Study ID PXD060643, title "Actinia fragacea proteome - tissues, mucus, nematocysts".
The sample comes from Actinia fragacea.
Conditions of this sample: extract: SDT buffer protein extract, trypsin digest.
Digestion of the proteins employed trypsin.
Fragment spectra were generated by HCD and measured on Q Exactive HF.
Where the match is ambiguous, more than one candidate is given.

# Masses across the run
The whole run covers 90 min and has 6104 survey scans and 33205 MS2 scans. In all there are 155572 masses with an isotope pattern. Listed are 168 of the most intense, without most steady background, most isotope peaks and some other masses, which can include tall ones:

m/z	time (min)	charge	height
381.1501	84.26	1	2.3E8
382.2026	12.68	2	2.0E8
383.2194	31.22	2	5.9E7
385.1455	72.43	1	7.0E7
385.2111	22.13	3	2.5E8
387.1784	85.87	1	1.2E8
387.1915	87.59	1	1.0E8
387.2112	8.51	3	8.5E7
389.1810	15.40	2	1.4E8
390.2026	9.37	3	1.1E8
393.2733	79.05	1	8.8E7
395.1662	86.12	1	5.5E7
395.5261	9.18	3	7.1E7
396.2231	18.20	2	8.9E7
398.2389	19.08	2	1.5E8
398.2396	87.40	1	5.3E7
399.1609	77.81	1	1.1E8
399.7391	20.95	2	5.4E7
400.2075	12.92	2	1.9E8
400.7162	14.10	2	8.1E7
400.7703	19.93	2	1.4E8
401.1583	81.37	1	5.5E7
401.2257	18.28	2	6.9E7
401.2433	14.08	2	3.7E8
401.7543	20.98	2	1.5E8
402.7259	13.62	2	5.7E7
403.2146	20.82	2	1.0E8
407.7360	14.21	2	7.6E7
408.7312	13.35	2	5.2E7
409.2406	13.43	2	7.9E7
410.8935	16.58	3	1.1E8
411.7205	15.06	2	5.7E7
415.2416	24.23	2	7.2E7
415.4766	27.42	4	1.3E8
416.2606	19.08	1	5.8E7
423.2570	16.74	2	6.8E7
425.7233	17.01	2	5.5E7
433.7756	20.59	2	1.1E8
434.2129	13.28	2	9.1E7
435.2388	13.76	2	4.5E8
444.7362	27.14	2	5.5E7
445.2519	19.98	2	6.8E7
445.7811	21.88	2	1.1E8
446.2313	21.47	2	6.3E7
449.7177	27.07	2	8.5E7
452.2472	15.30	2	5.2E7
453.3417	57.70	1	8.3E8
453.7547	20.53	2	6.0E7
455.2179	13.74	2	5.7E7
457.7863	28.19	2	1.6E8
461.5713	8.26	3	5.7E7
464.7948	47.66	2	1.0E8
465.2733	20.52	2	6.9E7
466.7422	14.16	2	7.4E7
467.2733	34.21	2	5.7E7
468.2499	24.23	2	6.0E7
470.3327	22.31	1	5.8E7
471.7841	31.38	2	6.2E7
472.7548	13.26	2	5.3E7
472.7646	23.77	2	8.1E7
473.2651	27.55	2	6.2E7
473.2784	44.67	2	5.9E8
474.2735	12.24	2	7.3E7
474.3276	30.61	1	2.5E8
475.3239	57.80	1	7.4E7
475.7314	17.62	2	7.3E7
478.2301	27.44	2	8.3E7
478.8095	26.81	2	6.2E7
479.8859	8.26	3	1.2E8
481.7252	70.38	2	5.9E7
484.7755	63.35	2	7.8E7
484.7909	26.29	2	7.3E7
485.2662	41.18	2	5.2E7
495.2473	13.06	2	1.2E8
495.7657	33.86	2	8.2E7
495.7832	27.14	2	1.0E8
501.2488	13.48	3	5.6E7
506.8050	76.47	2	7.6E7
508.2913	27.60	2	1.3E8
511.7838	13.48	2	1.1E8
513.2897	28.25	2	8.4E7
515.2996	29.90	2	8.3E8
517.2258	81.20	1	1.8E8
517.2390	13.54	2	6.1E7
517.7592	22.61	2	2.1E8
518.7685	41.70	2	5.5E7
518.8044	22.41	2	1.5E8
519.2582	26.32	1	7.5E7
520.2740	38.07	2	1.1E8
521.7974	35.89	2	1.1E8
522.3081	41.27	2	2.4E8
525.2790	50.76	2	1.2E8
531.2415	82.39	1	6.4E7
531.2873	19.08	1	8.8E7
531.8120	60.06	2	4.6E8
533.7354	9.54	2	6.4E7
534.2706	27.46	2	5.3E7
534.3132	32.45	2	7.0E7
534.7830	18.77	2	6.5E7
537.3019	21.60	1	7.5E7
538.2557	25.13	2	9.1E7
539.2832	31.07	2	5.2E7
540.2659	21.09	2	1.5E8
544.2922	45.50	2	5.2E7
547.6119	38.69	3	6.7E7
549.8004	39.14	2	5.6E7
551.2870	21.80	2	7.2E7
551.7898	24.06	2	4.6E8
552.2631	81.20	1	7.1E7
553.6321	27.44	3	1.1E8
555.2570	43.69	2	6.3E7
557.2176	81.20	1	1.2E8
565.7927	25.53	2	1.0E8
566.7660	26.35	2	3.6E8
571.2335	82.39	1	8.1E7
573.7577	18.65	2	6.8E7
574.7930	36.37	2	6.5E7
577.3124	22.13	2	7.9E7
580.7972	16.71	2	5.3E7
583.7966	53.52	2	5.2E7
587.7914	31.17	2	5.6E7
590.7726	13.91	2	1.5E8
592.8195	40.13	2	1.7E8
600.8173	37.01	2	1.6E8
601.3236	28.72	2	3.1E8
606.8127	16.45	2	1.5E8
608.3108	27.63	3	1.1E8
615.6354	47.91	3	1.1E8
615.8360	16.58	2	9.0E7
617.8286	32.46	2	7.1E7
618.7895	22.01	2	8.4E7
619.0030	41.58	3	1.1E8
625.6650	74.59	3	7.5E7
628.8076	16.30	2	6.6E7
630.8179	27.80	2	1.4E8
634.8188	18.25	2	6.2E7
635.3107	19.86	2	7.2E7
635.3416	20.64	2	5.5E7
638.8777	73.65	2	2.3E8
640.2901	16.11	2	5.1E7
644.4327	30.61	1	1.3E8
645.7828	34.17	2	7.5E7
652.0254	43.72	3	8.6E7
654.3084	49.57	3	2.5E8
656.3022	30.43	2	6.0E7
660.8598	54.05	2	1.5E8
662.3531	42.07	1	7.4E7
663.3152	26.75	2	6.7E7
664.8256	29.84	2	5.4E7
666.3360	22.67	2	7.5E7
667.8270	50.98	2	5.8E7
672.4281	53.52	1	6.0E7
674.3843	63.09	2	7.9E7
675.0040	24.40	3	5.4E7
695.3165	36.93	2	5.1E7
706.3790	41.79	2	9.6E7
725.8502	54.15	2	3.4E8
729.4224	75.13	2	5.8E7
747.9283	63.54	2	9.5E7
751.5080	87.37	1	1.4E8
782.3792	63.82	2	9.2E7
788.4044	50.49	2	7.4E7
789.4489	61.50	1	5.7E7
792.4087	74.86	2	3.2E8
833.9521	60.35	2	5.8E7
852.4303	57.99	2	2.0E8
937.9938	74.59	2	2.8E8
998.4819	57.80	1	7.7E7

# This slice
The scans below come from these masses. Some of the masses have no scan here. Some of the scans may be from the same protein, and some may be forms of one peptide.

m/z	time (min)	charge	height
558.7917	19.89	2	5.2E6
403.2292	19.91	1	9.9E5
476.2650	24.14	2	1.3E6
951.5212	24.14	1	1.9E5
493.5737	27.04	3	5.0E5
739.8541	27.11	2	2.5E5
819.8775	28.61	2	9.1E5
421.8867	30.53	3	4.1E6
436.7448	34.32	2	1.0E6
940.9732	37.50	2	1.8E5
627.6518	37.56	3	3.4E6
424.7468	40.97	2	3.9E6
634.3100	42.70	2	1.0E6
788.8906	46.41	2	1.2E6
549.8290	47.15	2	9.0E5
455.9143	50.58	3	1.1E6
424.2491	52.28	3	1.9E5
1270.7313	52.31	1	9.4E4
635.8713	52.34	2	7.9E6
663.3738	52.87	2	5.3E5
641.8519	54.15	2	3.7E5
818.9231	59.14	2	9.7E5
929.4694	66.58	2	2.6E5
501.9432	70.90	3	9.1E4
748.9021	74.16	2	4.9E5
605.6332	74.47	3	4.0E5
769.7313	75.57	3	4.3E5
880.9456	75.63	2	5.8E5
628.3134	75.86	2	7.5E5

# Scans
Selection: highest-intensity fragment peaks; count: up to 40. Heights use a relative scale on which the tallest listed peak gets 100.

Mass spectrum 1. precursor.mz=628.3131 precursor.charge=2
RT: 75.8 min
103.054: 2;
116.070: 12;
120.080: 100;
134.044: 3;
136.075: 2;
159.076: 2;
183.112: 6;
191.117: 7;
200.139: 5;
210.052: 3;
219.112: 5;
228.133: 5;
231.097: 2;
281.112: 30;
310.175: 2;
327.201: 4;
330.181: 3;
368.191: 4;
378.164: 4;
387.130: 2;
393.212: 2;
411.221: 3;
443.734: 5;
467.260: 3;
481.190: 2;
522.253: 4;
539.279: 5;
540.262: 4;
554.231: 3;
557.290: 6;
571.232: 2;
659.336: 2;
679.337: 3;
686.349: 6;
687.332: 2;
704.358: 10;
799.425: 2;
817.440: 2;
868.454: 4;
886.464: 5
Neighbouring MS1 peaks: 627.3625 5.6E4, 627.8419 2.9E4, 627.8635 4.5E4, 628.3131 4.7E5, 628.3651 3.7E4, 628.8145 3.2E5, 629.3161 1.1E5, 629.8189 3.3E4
Interpretation: unassigned

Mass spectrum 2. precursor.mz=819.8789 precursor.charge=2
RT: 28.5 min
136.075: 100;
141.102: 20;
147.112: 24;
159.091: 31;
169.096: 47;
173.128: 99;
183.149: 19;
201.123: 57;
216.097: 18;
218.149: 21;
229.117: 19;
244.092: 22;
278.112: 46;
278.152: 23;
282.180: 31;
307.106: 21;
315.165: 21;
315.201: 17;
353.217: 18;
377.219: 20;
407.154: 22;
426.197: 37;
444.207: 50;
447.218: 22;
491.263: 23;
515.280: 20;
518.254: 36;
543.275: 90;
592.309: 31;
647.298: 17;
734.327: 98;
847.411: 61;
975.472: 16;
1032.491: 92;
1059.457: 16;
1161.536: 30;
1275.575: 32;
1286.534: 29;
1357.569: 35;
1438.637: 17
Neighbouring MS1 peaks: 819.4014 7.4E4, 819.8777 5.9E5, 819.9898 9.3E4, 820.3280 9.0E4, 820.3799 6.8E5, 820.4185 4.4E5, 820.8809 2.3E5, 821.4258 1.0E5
Interpretation: SIYNEGQISEANDAK
Match confidence: 99%
Other possibilities: none close
From: ATP synthase subunit alpha (LOC116299282, A0A6P8ICY6, Actinia tenebrosa)
Peak identities:
136.075 immonium Y
147.112 y1
173.128 a2
201.123 b2
216.097 int NE-CO
218.149 y2
244.092 int NE
278.112 int YN
315.165 y3-H2O
407.154 int YNE
447.218 y4
518.254 y5
647.298 y6
734.327 y7
847.411 y8
975.472 y9
1032.491 y10
1161.536 y11
1275.575 y12
1438.637 y13

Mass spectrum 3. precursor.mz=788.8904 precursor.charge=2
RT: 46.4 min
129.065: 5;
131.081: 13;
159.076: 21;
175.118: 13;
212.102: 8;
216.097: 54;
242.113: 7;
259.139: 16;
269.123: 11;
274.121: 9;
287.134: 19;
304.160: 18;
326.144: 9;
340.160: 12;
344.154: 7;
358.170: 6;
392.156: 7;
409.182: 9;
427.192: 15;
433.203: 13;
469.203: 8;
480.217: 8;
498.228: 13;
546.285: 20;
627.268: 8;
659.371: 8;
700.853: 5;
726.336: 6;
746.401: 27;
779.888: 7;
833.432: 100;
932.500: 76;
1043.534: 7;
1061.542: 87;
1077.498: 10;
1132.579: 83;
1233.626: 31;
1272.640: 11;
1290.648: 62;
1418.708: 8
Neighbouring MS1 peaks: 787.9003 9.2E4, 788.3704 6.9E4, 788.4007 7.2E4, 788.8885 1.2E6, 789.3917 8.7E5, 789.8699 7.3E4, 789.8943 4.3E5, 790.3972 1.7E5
Interpretation: SAGAGTAEVSSILEER
Match confidence: 99%
Other possibilities: none close
From: ATP synthase subunit alpha (LOC116299282, A0A6P8ICY6, Actinia tenebrosa)
Peak identities:
129.065 int AG
131.081 a2
159.076 b2
175.118 y1
216.097 b3
259.139 a4
269.123 b4-H2O
287.134 b4
304.160 y2
326.144 b5-H2O
344.154 b5
427.192 b6-H2O
433.203 y3
498.228 b7-H2O
546.285 y4
627.268 b8-H2O
659.371 y5
700.853 y14-H2O 2+
726.336 b9-H2O
746.401 y6
779.888 prec-H2O 2+
833.432 y7
932.500 y8
1043.534 y9-H2O
1061.542 y9
1132.579 y10
1233.626 y11
1272.640 y12-H2O
1290.648 y12
1418.708 y14

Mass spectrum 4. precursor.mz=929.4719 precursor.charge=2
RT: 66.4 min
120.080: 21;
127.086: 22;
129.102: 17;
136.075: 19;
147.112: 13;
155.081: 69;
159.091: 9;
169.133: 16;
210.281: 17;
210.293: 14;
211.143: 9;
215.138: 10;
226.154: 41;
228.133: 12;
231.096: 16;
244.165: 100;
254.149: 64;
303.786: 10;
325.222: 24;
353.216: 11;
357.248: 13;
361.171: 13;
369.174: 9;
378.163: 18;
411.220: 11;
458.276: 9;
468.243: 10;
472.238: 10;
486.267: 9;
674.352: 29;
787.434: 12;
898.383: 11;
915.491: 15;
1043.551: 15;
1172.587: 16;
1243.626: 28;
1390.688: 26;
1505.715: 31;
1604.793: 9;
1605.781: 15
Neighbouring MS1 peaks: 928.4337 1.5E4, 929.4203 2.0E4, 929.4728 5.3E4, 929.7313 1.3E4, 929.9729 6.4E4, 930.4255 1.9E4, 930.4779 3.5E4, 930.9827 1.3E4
Interpretation: GPVVDFAEQQIGMEIPK
Match confidence: 99%
Other possibilities: none close
From: Twinfilin (LOC116298198, A0A6P8I3L8, Actinia tenebrosa)
Peak identities:
120.080 immonium F
127.086 a2
129.102 y1-H2O
147.112 y1
155.081 b2
211.143 int IP
226.154 a3
244.165 y2
254.149 b3
325.222 a4
353.216 b4
357.248 y3
411.220 int PVVD
468.243 b5
674.352 y6
787.434 y7
915.491 y8
1043.551 y9
1172.587 y10
1243.626 y11
1390.688 y12
1505.715 y13
1604.793 y14

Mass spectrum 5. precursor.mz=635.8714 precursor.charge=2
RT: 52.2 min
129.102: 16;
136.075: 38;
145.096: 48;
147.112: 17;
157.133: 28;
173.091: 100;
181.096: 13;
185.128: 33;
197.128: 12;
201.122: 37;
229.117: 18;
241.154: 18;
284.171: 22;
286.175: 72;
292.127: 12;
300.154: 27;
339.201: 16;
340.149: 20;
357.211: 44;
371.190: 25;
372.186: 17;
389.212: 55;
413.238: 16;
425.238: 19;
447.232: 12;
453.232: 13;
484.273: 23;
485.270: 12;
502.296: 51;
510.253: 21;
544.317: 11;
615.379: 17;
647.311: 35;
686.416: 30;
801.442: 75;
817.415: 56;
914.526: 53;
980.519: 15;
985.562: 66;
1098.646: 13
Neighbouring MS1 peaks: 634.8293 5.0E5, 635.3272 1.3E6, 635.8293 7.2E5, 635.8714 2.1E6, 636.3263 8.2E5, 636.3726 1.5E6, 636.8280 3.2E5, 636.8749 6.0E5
Interpretation: TAIAIDAIINQK
Match confidence: 99%
Other possibilities: none close
From: ATP synthase subunit alpha (LOC116299282, A0A6P8ICY6, Actinia tenebrosa)
Peak identities:
129.102 y1-H2O
145.096 a2
147.112 y1
157.133 int AI-CO
173.091 b2
185.128 int AI
201.122 int ID-CO
229.117 int ID
286.175 b3
300.154 int AID
339.201 b4-H2O
357.211 b4
371.190 int AIDA
372.186 y3-NH3
389.212 y3
413.238 int IAID
485.270 y4-NH3
502.296 y4
615.379 y5
686.416 y6
801.442 y7
914.526 y8
985.562 y9
1098.646 y10

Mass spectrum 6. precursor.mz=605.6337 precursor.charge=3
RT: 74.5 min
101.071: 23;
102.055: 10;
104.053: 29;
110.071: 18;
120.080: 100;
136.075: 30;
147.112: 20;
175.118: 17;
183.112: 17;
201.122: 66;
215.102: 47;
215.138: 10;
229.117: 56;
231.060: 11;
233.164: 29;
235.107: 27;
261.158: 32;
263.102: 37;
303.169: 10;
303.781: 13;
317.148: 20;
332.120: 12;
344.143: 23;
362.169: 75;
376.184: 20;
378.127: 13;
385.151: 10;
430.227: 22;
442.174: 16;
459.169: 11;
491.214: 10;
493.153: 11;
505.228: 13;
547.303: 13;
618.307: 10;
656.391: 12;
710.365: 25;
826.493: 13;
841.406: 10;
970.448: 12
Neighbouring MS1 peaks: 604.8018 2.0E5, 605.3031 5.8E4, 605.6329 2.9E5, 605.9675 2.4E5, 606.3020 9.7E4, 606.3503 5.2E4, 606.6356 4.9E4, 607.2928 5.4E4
Interpretation: none found

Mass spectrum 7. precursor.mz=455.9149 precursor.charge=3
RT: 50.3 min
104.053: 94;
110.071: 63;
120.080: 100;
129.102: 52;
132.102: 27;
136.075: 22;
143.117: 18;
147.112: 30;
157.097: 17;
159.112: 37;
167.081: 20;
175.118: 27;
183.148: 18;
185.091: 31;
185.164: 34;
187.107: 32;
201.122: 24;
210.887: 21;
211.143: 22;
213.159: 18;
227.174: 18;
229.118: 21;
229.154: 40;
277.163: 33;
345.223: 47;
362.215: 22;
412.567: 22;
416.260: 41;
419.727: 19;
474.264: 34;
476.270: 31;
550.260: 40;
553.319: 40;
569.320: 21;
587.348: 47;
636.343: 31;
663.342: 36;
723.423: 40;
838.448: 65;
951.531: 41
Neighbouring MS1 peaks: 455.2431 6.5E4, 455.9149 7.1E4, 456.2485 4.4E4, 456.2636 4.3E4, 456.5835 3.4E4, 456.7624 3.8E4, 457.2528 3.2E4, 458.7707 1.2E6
Interpretation: MPSVIDGIHALGR
Match confidence: 99%
Other possibilities: none close
From: Transgelin-3-like (LOC116290246, A0A6P8H9H3, Actinia tenebrosa)
Peak identities:
104.053 immonium M
110.071 immonium H
157.097 int PS-CO
159.112 int SV-CO
167.081 int PS-H2O
175.118 y1
185.091 int PS
185.164 int VI-CO
187.107 int SV
201.122 int ID-CO
213.159 int VI
229.118 int ID
277.163 y5 2+
345.223 y3
362.215 y7 2+
416.260 y4
419.727 y8 2+
476.270 y9 2+
553.319 y5
569.320 y11 2+
723.423 y7
838.448 y8
951.531 y9

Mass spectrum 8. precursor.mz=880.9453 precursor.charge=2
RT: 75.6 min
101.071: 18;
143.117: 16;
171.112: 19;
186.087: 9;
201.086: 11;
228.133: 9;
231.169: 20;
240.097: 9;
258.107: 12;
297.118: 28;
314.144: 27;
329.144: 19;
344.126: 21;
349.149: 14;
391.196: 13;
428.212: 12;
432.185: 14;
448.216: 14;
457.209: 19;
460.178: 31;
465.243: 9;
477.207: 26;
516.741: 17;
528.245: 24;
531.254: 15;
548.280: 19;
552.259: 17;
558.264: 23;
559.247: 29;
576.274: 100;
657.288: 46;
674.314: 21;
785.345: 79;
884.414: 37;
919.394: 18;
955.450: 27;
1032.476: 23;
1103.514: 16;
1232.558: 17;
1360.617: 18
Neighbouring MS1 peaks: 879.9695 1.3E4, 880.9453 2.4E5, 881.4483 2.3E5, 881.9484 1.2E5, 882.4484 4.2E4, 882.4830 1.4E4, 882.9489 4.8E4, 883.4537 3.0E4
Interpretation: QGQYVPMDIAEQVAVI
Match confidence: 99%
Other possibilities: none close
From: ATP synthase subunit alpha (LOC116299282, A0A6P8ICY6, Actinia tenebrosa)
Peak identities:
101.071 a1
143.117 int VA-CO
171.112 int VA
186.087 b2
201.086 int AE
228.133 int QV
231.169 y2
240.097 int EQ-H2O
258.107 int EQ
297.118 b3-NH3
314.144 b3
329.144 int AEQ
344.126 int PMD
349.149 int GQY
391.196 int QYV
428.212 int AEQV
448.216 int GQYV
457.209 int PMDI
460.178 b4-NH3
477.207 b4
528.245 int PMDIA
548.280 a5
558.264 b5-H2O
559.247 b5-NH3
576.274 b5
657.288 int PMDIAE
919.394 b8
1032.476 b9
1103.514 b10
1232.558 b11
1360.617 b12

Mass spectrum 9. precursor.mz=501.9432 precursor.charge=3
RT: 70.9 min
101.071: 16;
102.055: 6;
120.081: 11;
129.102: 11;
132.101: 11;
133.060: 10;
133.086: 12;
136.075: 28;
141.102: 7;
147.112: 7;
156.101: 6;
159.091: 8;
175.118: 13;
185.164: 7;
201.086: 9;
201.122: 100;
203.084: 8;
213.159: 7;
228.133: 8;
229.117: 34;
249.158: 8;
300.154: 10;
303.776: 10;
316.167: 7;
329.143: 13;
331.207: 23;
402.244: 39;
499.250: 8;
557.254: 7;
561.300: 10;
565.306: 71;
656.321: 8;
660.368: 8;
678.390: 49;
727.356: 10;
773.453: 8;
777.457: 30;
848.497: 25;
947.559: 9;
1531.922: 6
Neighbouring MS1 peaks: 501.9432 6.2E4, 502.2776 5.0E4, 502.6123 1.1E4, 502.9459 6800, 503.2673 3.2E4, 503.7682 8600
Interpretation: DIAEQVAVIYAGVR
Match confidence: 99%
Other possibilities: none close
From: ATP synthase subunit alpha (LOC116299282, A0A6P8ICY6, Actinia tenebrosa)
Peak identities:
101.071 immonium Q
102.055 immonium E
136.075 immonium Y
175.118 y1
185.164 int VI-CO
201.086 int AE
201.122 a2
213.159 int VI
228.133 int QV
229.117 b2
300.154 b3
329.143 int AEQ
331.207 y3
402.244 y4
557.254 b5
565.306 y5
656.321 b6
678.390 y6
727.356 b7
777.457 y7
848.497 y8
947.559 y9

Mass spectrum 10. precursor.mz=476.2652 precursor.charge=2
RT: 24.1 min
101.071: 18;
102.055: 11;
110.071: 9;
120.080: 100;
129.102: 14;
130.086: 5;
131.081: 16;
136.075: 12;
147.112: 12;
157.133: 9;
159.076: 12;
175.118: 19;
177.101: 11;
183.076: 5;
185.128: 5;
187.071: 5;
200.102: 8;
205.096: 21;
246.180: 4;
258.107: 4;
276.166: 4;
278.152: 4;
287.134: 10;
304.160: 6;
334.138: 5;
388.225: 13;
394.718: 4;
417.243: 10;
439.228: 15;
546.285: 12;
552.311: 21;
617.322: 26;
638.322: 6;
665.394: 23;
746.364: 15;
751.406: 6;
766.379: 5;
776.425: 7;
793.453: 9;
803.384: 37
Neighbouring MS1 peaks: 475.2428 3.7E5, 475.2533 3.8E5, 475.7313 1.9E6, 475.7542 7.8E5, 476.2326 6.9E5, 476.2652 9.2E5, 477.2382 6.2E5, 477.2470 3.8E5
Interpretation: SAQLIYTR
Match confidence: 99%
Other possibilities: none close
From: 40S ribosomal protein S25 (LOC116303144, A0A6P8INN0, Actinia tenebrosa)
Peak identities:
101.071 immonium Q
131.081 a2
136.075 immonium Y
159.076 b2
175.118 y1
276.166 y2
287.134 b3
388.225 y6-H2O 2+
439.228 y3
552.311 y4
665.394 y5
776.425 y6-NH3
793.453 y6

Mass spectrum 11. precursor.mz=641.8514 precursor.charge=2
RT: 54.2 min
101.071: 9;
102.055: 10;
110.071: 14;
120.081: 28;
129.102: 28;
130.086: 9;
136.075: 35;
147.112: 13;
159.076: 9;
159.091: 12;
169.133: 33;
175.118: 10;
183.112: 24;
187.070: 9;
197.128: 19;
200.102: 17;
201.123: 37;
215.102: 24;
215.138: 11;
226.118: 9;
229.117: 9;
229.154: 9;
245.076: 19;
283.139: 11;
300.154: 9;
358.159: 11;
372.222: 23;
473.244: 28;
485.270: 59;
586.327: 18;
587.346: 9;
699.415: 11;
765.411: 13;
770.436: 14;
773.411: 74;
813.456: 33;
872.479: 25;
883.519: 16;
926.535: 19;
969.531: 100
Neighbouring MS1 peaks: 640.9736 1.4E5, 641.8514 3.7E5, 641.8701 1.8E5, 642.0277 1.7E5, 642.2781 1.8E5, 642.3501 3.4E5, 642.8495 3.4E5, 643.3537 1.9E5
Interpretation: VDVPVGEELLGR
Match confidence: 99%
Other possibilities: none close
From: ATP synthase subunit alpha (LOC116299282, A0A6P8ICY6, Actinia tenebrosa)
Peak identities:
102.055 immonium E
175.118 y1
215.102 b2
485.270 y9 2+
587.346 y5
773.411 y7
872.479 y8
969.531 y9

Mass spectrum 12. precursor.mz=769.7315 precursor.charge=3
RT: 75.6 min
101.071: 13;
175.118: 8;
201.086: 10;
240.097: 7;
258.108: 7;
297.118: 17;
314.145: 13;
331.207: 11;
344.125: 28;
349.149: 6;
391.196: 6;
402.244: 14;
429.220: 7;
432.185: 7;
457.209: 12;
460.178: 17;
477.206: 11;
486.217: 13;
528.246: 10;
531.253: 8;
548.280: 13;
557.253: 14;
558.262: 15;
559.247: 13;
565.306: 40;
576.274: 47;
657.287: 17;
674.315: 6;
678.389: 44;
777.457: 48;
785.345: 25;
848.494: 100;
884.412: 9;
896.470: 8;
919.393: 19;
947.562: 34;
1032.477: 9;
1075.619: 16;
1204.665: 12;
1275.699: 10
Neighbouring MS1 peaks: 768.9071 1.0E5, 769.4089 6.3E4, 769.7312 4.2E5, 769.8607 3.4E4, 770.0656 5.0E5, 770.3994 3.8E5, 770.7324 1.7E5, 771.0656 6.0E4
Against scan 8, this peptide measures about 546.30 Da heavier. The peaks in common include that scan's b3, b4, b5, b8 and b9. Moved by the same mass: scan 8's y2 to 777.457 (y7 here).
Interpretation: QGQYVPMDIAEQVAVIYAGVR
Match confidence: 99%
Other possibilities: none close
From: ATP synthase subunit alpha (LOC116299282, A0A6P8ICY6, Actinia tenebrosa)
Peak identities:
101.071 a1
175.118 y1
201.086 int AE
240.097 int EQ-H2O
258.108 int EQ
297.118 b3-NH3
314.145 b3
331.207 y3
344.125 int PMD
349.149 int GQY
391.196 int QYV
402.244 y4
457.209 int PMDI
460.178 b4-NH3
477.206 b4
528.246 int PMDIA
548.280 y5-NH3
558.262 b5-H2O
559.247 b5-NH3
565.306 y5
576.274 b5
657.287 int PMDIAE
678.389 y6
777.457 y7
848.494 y8
919.393 b8
947.562 y9
1032.477 b9
1075.619 y10
1204.665 y11
1275.699 y12

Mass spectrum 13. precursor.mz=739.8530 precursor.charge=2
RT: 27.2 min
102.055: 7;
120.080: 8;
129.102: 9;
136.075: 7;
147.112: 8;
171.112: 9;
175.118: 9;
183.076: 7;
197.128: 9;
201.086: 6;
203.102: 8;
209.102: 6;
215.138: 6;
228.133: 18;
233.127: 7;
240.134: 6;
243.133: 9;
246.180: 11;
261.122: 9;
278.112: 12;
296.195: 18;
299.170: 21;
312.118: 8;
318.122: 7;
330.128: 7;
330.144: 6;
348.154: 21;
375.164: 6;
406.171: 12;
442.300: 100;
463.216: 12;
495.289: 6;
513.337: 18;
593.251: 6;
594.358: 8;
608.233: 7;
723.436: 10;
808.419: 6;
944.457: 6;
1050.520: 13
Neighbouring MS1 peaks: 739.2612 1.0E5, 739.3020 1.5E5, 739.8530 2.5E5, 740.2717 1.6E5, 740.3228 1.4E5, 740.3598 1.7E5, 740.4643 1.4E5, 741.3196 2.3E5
Interpretation: EAEVNQNYELAAK
Match confidence: 90%
Other possibilities: none close
From: Cilia- and flagella-associated protein 70-like (LOC116290017, A0A6P8HB54, Actinia tenebrosa)
Peak identities:
102.055 a1
129.102 y1-H2O
136.075 immonium Y
147.112 y1
183.076 b2-H2O
201.086 b2
312.118 b3-H2O
330.128 b3
808.419 y7
1050.520 y9

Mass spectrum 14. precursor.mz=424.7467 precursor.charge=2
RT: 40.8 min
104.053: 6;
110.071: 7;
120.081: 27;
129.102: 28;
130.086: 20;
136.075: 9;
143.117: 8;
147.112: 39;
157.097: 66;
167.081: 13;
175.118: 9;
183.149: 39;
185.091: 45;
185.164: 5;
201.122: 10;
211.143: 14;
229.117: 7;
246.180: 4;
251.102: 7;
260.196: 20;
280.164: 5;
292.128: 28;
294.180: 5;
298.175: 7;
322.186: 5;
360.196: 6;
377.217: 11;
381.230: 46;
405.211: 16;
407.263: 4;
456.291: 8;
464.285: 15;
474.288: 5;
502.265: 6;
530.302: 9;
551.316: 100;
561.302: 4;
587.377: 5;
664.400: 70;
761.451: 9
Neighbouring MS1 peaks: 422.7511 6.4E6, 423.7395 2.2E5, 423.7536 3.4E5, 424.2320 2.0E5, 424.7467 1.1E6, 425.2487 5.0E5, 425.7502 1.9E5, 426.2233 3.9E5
Interpretation: SPISGFLK
Match confidence: 99%
Other possibilities: none close
From: Methylmalonyl-CoA epimerase, mitochondrial (LOC116306131, A0A6P8J344, Actinia tenebrosa)
Peak identities:
120.081 immonium F
129.102 y1-H2O
130.086 y1-NH3
147.112 y1
157.097 a2
167.081 b2-H2O
183.149 int PI-CO
185.091 b2
201.122 int IS
211.143 int PI
260.196 y2
280.164 b3-H2O
292.128 int SGF
298.175 b3
381.230 y7 2+
405.211 int ISGF
407.263 y3
464.285 y4
502.265 int PISGF
551.316 y5
664.400 y6
761.451 y7

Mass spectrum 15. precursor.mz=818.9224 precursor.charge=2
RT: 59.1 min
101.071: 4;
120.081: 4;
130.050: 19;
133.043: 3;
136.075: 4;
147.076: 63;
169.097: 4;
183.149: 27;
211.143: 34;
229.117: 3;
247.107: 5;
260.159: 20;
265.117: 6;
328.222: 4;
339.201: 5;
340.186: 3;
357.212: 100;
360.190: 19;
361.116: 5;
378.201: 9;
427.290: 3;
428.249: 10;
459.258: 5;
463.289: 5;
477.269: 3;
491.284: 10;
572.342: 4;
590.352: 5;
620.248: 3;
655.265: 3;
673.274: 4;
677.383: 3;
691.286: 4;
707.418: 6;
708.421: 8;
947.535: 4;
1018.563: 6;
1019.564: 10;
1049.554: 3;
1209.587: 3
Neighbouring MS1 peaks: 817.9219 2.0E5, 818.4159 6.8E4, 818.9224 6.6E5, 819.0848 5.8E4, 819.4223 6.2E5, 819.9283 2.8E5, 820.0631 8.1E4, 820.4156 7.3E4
Interpretation: YTIIVSSTASDAAPLQ
Match confidence: 99%
Other possibilities: none close
From: ATP synthase subunit alpha (LOC116299282, A0A6P8ICY6, Actinia tenebrosa)
Peak identities:
101.071 immonium Q
130.050 y1-NH3
136.075 immonium Y
147.076 y1
169.097 int AP
183.149 int PL-CO
211.143 int PL
247.107 b2-H2O
260.159 y2
265.117 b2
328.222 int TII
339.201 y3-H2O
340.186 y3-NH3
357.212 y3
360.190 b3-H2O
378.201 b3
427.290 int TIIV
428.249 y4
463.289 a4
491.284 b4
572.342 b5-H2O
590.352 b5
677.383 b6
1209.587 b12

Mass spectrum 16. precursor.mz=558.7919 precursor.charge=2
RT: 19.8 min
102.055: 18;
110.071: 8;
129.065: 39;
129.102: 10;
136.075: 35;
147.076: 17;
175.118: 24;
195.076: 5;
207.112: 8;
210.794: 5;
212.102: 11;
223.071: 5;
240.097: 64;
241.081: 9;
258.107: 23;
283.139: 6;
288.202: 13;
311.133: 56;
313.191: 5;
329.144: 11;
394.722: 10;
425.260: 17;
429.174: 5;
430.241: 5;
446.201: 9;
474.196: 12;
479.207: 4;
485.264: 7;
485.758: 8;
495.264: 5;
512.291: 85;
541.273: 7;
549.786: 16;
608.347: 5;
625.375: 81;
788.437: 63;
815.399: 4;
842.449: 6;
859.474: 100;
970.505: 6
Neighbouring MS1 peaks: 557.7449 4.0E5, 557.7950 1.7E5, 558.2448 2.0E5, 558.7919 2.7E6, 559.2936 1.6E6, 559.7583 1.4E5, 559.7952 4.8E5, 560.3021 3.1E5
Interpretation: EQAYLSHIR
Match confidence: 99%
Other possibilities: none close
From: ATP synthase subunit alpha (LOC116299282, A0A6P8ICY6, Actinia tenebrosa)
Peak identities:
102.055 a1
110.071 immonium H
136.075 immonium Y
175.118 y1
240.097 b2-H2O
241.081 b2-NH3
258.107 b2
288.202 y2
311.133 b3-H2O
313.191 y5 2+
329.144 b3
394.722 y6 2+
425.260 y3
430.241 y7 2+
474.196 b4-H2O
485.264 y8-H2O 2+
485.758 y8-NH3 2+
495.264 y4-NH3
512.291 y4
549.786 prec-H2O 2+
608.347 y5-NH3
625.375 y5
788.437 y6
842.449 y7-NH3
859.474 y7
970.505 y8-NH3

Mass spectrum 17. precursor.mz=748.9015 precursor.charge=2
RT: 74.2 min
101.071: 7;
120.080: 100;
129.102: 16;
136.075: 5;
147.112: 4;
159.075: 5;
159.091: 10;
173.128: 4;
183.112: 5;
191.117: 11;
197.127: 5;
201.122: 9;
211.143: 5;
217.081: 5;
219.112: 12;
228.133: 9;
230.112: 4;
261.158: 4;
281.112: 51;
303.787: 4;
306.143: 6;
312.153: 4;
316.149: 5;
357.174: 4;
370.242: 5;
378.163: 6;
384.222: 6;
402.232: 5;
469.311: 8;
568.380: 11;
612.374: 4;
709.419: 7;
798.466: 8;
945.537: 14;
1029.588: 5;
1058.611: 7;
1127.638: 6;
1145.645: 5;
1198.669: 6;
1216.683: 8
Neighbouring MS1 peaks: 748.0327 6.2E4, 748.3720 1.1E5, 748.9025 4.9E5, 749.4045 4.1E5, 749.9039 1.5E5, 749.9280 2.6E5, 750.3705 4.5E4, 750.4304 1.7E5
Interpretation: unidentified

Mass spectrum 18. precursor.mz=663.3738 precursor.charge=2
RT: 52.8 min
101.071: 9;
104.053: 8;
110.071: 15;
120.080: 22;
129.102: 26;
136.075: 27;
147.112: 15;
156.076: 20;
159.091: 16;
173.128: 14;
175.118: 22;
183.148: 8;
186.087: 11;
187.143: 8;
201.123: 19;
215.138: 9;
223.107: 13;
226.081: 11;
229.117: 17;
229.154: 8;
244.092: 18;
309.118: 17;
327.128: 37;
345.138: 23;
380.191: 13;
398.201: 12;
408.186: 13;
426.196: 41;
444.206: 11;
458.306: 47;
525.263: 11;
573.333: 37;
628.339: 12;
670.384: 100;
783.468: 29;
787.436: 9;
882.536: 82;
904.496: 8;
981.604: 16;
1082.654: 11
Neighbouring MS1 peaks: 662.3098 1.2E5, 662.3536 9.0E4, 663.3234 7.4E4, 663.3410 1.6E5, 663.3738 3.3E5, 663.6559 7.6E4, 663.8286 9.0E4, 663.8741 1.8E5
Interpretation: ENTVVLPN[Deamidated]GILR
Match confidence: 99%
Other possibilities: none close
From: Cilia- and flagella-associated protein 70-like (LOC116290017, A0A6P8HB54, Actinia tenebrosa)
Peak identities:
173.128 int TV-CO
175.118 y1
201.123 int TV
226.081 b2-H2O
244.092 b2
327.128 b3-H2O
345.138 b3
426.196 b4-H2O
444.206 b4
458.306 y4
525.263 b5-H2O
573.333 y5
670.384 y6
783.468 y7
882.536 y8
981.604 y9
1082.654 y10

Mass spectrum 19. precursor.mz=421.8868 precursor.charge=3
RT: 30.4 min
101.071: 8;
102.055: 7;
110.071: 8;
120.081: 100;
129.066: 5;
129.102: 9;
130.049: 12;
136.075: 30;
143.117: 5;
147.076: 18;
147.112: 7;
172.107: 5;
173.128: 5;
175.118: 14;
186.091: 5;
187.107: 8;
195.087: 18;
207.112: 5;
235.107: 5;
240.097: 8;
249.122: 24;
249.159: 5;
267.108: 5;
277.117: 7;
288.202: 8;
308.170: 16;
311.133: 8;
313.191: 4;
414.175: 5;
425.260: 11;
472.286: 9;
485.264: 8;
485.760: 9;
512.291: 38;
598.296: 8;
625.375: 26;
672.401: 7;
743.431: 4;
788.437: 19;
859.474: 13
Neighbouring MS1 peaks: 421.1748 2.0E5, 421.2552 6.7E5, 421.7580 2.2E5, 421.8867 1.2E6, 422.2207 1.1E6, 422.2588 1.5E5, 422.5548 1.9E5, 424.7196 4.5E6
Relative to scan 16, this peptide measures about 147.07 Da heavier. The peaks in common include that scan's y1, y2, y3, y4, y5, y5 2+, y6 and y7.
Interpretation: FEQAYLSHIR
Match confidence: 99%
Other possibilities: none close
From: ATP synthase subunit alpha (LOC116299282, A0A6P8ICY6, Actinia tenebrosa)
Peak identities:
101.071 immonium Q
102.055 immonium E
110.071 immonium H
120.081 immonium F
136.075 immonium Y
175.118 y1
207.112 int AY-CO
235.107 int AY
249.122 a2
277.117 b2
288.202 y2
313.191 y5 2+
425.260 y3
485.264 y8-H2O 2+
485.760 y8-NH3 2+
512.291 y4
625.375 y5
788.437 y6
859.474 y7

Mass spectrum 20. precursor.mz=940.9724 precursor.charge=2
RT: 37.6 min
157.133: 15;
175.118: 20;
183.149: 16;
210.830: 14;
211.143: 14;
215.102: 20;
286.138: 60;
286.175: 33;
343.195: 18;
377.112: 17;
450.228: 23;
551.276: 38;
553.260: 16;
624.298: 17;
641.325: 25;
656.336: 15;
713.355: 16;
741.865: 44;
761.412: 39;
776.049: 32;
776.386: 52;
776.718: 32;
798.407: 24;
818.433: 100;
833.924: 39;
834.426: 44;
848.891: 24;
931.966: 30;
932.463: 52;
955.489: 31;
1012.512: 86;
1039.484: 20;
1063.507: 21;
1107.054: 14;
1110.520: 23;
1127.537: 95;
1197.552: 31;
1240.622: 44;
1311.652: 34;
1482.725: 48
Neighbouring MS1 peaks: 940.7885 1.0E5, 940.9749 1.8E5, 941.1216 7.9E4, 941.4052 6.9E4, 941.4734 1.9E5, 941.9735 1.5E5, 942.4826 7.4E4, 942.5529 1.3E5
Interpretation: VDALGNAIDGHGPITSSTR
Match confidence: 99%
Other possibilities: none close
From: ATP synthase subunit alpha (LOC116299282, A0A6P8ICY6, Actinia tenebrosa)
Peak identities:
175.118 y1
183.149 int PI-CO
211.143 int PI
215.102 b2
286.138 b3
450.228 y4
551.276 y5
553.260 b6-NH3
624.298 b7-NH3
641.325 b7
656.336 y13 2+
713.355 y14 2+
741.865 y15 2+
761.412 y7
798.407 y16 2+
818.433 y8
833.924 y17 2+
834.426 y17 2+ isotope
931.966 prec-H2O 2+
932.463 prec-NH3 2+
955.489 y9
1012.512 y10
1063.507 b11
1110.520 y11-NH3
1127.537 y11
1240.622 y12
1311.652 y13
1482.725 y15

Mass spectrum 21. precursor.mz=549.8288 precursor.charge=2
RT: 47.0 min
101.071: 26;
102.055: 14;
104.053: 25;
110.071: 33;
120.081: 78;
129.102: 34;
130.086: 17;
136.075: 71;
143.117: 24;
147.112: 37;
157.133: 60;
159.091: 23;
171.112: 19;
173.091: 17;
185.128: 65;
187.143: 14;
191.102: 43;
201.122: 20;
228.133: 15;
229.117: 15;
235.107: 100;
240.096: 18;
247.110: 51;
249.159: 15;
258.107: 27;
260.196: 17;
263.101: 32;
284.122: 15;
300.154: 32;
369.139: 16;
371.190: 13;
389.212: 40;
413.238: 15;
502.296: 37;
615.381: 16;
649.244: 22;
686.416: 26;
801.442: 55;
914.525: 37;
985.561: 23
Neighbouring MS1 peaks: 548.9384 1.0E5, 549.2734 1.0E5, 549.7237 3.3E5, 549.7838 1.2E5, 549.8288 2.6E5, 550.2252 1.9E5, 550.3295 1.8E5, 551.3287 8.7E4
Relative to scan 5, the neutral mass is about 172.09 Da lighter. Shared peaks include that scan's y1, y3, y4, y5, y6, y7, y8 and y9. Shifted by that mass: scan 5's b4 to 185.128 (b2 here).
Interpretation: IAIDAIINQK
Match confidence: 99%
Other possibilities: none close
From: ATP synthase subunit alpha (LOC116299282, A0A6P8ICY6, Actinia tenebrosa)
Peak identities:
101.071 immonium Q
129.102 y1-H2O
130.086 y1-NH3
147.112 y1
157.133 a2
185.128 b2
300.154 int AID
371.190 int AIDA
389.212 y3
413.238 b4
502.296 y4
615.381 y5
686.416 y6
801.442 y7
914.525 y8
985.561 y9

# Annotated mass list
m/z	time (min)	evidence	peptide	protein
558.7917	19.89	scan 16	EQAYLSHIR	ATP synthase subunit alpha (A0A6P8ICY6)
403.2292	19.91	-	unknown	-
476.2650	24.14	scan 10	SAQLIYTR	40S ribosomal protein S25 (A0A6P8INN0)
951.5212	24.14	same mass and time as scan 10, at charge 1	SAQLIYTR	40S ribosomal protein S25 (A0A6P8INN0)
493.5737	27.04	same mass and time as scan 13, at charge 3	EAEVNQNYELAAK	Cilia- and flagella-associated protein 70-like (A0A6P8HB54)
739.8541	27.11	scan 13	EAEVNQNYELAAK	Cilia- and flagella-associated protein 70-like (A0A6P8HB54)
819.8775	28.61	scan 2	SIYNEGQISEANDAK	ATP synthase subunit alpha (A0A6P8ICY6)
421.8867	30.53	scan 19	FEQAYLSHIR	ATP synthase subunit alpha (A0A6P8ICY6)
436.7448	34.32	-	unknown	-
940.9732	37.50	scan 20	VDALGNAIDGHGPITSSTR	ATP synthase subunit alpha (A0A6P8ICY6)
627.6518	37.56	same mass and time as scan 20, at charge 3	VDALGNAIDGHGPITSSTR	ATP synthase subunit alpha (A0A6P8ICY6)
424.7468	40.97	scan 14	SPISGFLK	Methylmalonyl-CoA epimerase, mitochondrial (A0A6P8J344)
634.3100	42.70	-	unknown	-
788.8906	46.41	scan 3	SAGAGTAEVSSILEER	ATP synthase subunit alpha (A0A6P8ICY6)
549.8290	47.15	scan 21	IAIDAIINQK	ATP synthase subunit alpha (A0A6P8ICY6)
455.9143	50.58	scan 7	MPSVIDGIHALGR	Transgelin-3-like (A0A6P8H9H3)
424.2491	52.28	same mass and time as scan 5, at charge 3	TAIAIDAIINQK	ATP synthase subunit alpha (A0A6P8ICY6)
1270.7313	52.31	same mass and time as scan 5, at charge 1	TAIAIDAIINQK	ATP synthase subunit alpha (A0A6P8ICY6)
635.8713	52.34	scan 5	TAIAIDAIINQK	ATP synthase subunit alpha (A0A6P8ICY6)
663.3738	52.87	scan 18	ENTVVLPN[Deamidated]GILR	Cilia- and flagella-associated protein 70-like (A0A6P8HB54)
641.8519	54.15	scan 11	VDVPVGEELLGR	ATP synthase subunit alpha (A0A6P8ICY6)
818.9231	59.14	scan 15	YTIIVSSTASDAAPLQ	ATP synthase subunit alpha (A0A6P8ICY6)
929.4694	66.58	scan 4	GPVVDFAEQQIGMEIPK	Twinfilin (A0A6P8I3L8)
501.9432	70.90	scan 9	DIAEQVAVIYAGVR	ATP synthase subunit alpha (A0A6P8ICY6)
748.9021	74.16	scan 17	unknown	-
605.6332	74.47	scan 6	unknown	-
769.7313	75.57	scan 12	QGQYVPMDIAEQVAVIYAGVR	ATP synthase subunit alpha (A0A6P8ICY6)
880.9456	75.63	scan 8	QGQYVPMDIAEQVAVI	ATP synthase subunit alpha (A0A6P8ICY6)
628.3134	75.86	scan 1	unknown	-

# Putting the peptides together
- Scans 2, 3, 5, 8, 9, 11, 12, 15, 16, 19, 20 and 21: 12 peptides of ATP synthase subunit alpha (LOC116299282, A0A6P8ICY6, Actinia tenebrosa). These scans cover residues 45-60, 140-151, 153-171, 221-232, 273-288, 475-495, 509-518 and 527-541 of its 554 residues.
- Scans 13 and 18: 2 peptides of Cilia- and flagella-associated protein 70-like (LOC116290017, A0A6P8HB54, Actinia tenebrosa). These scans cover residues 212-223 and 635-647 of its 1138 residues.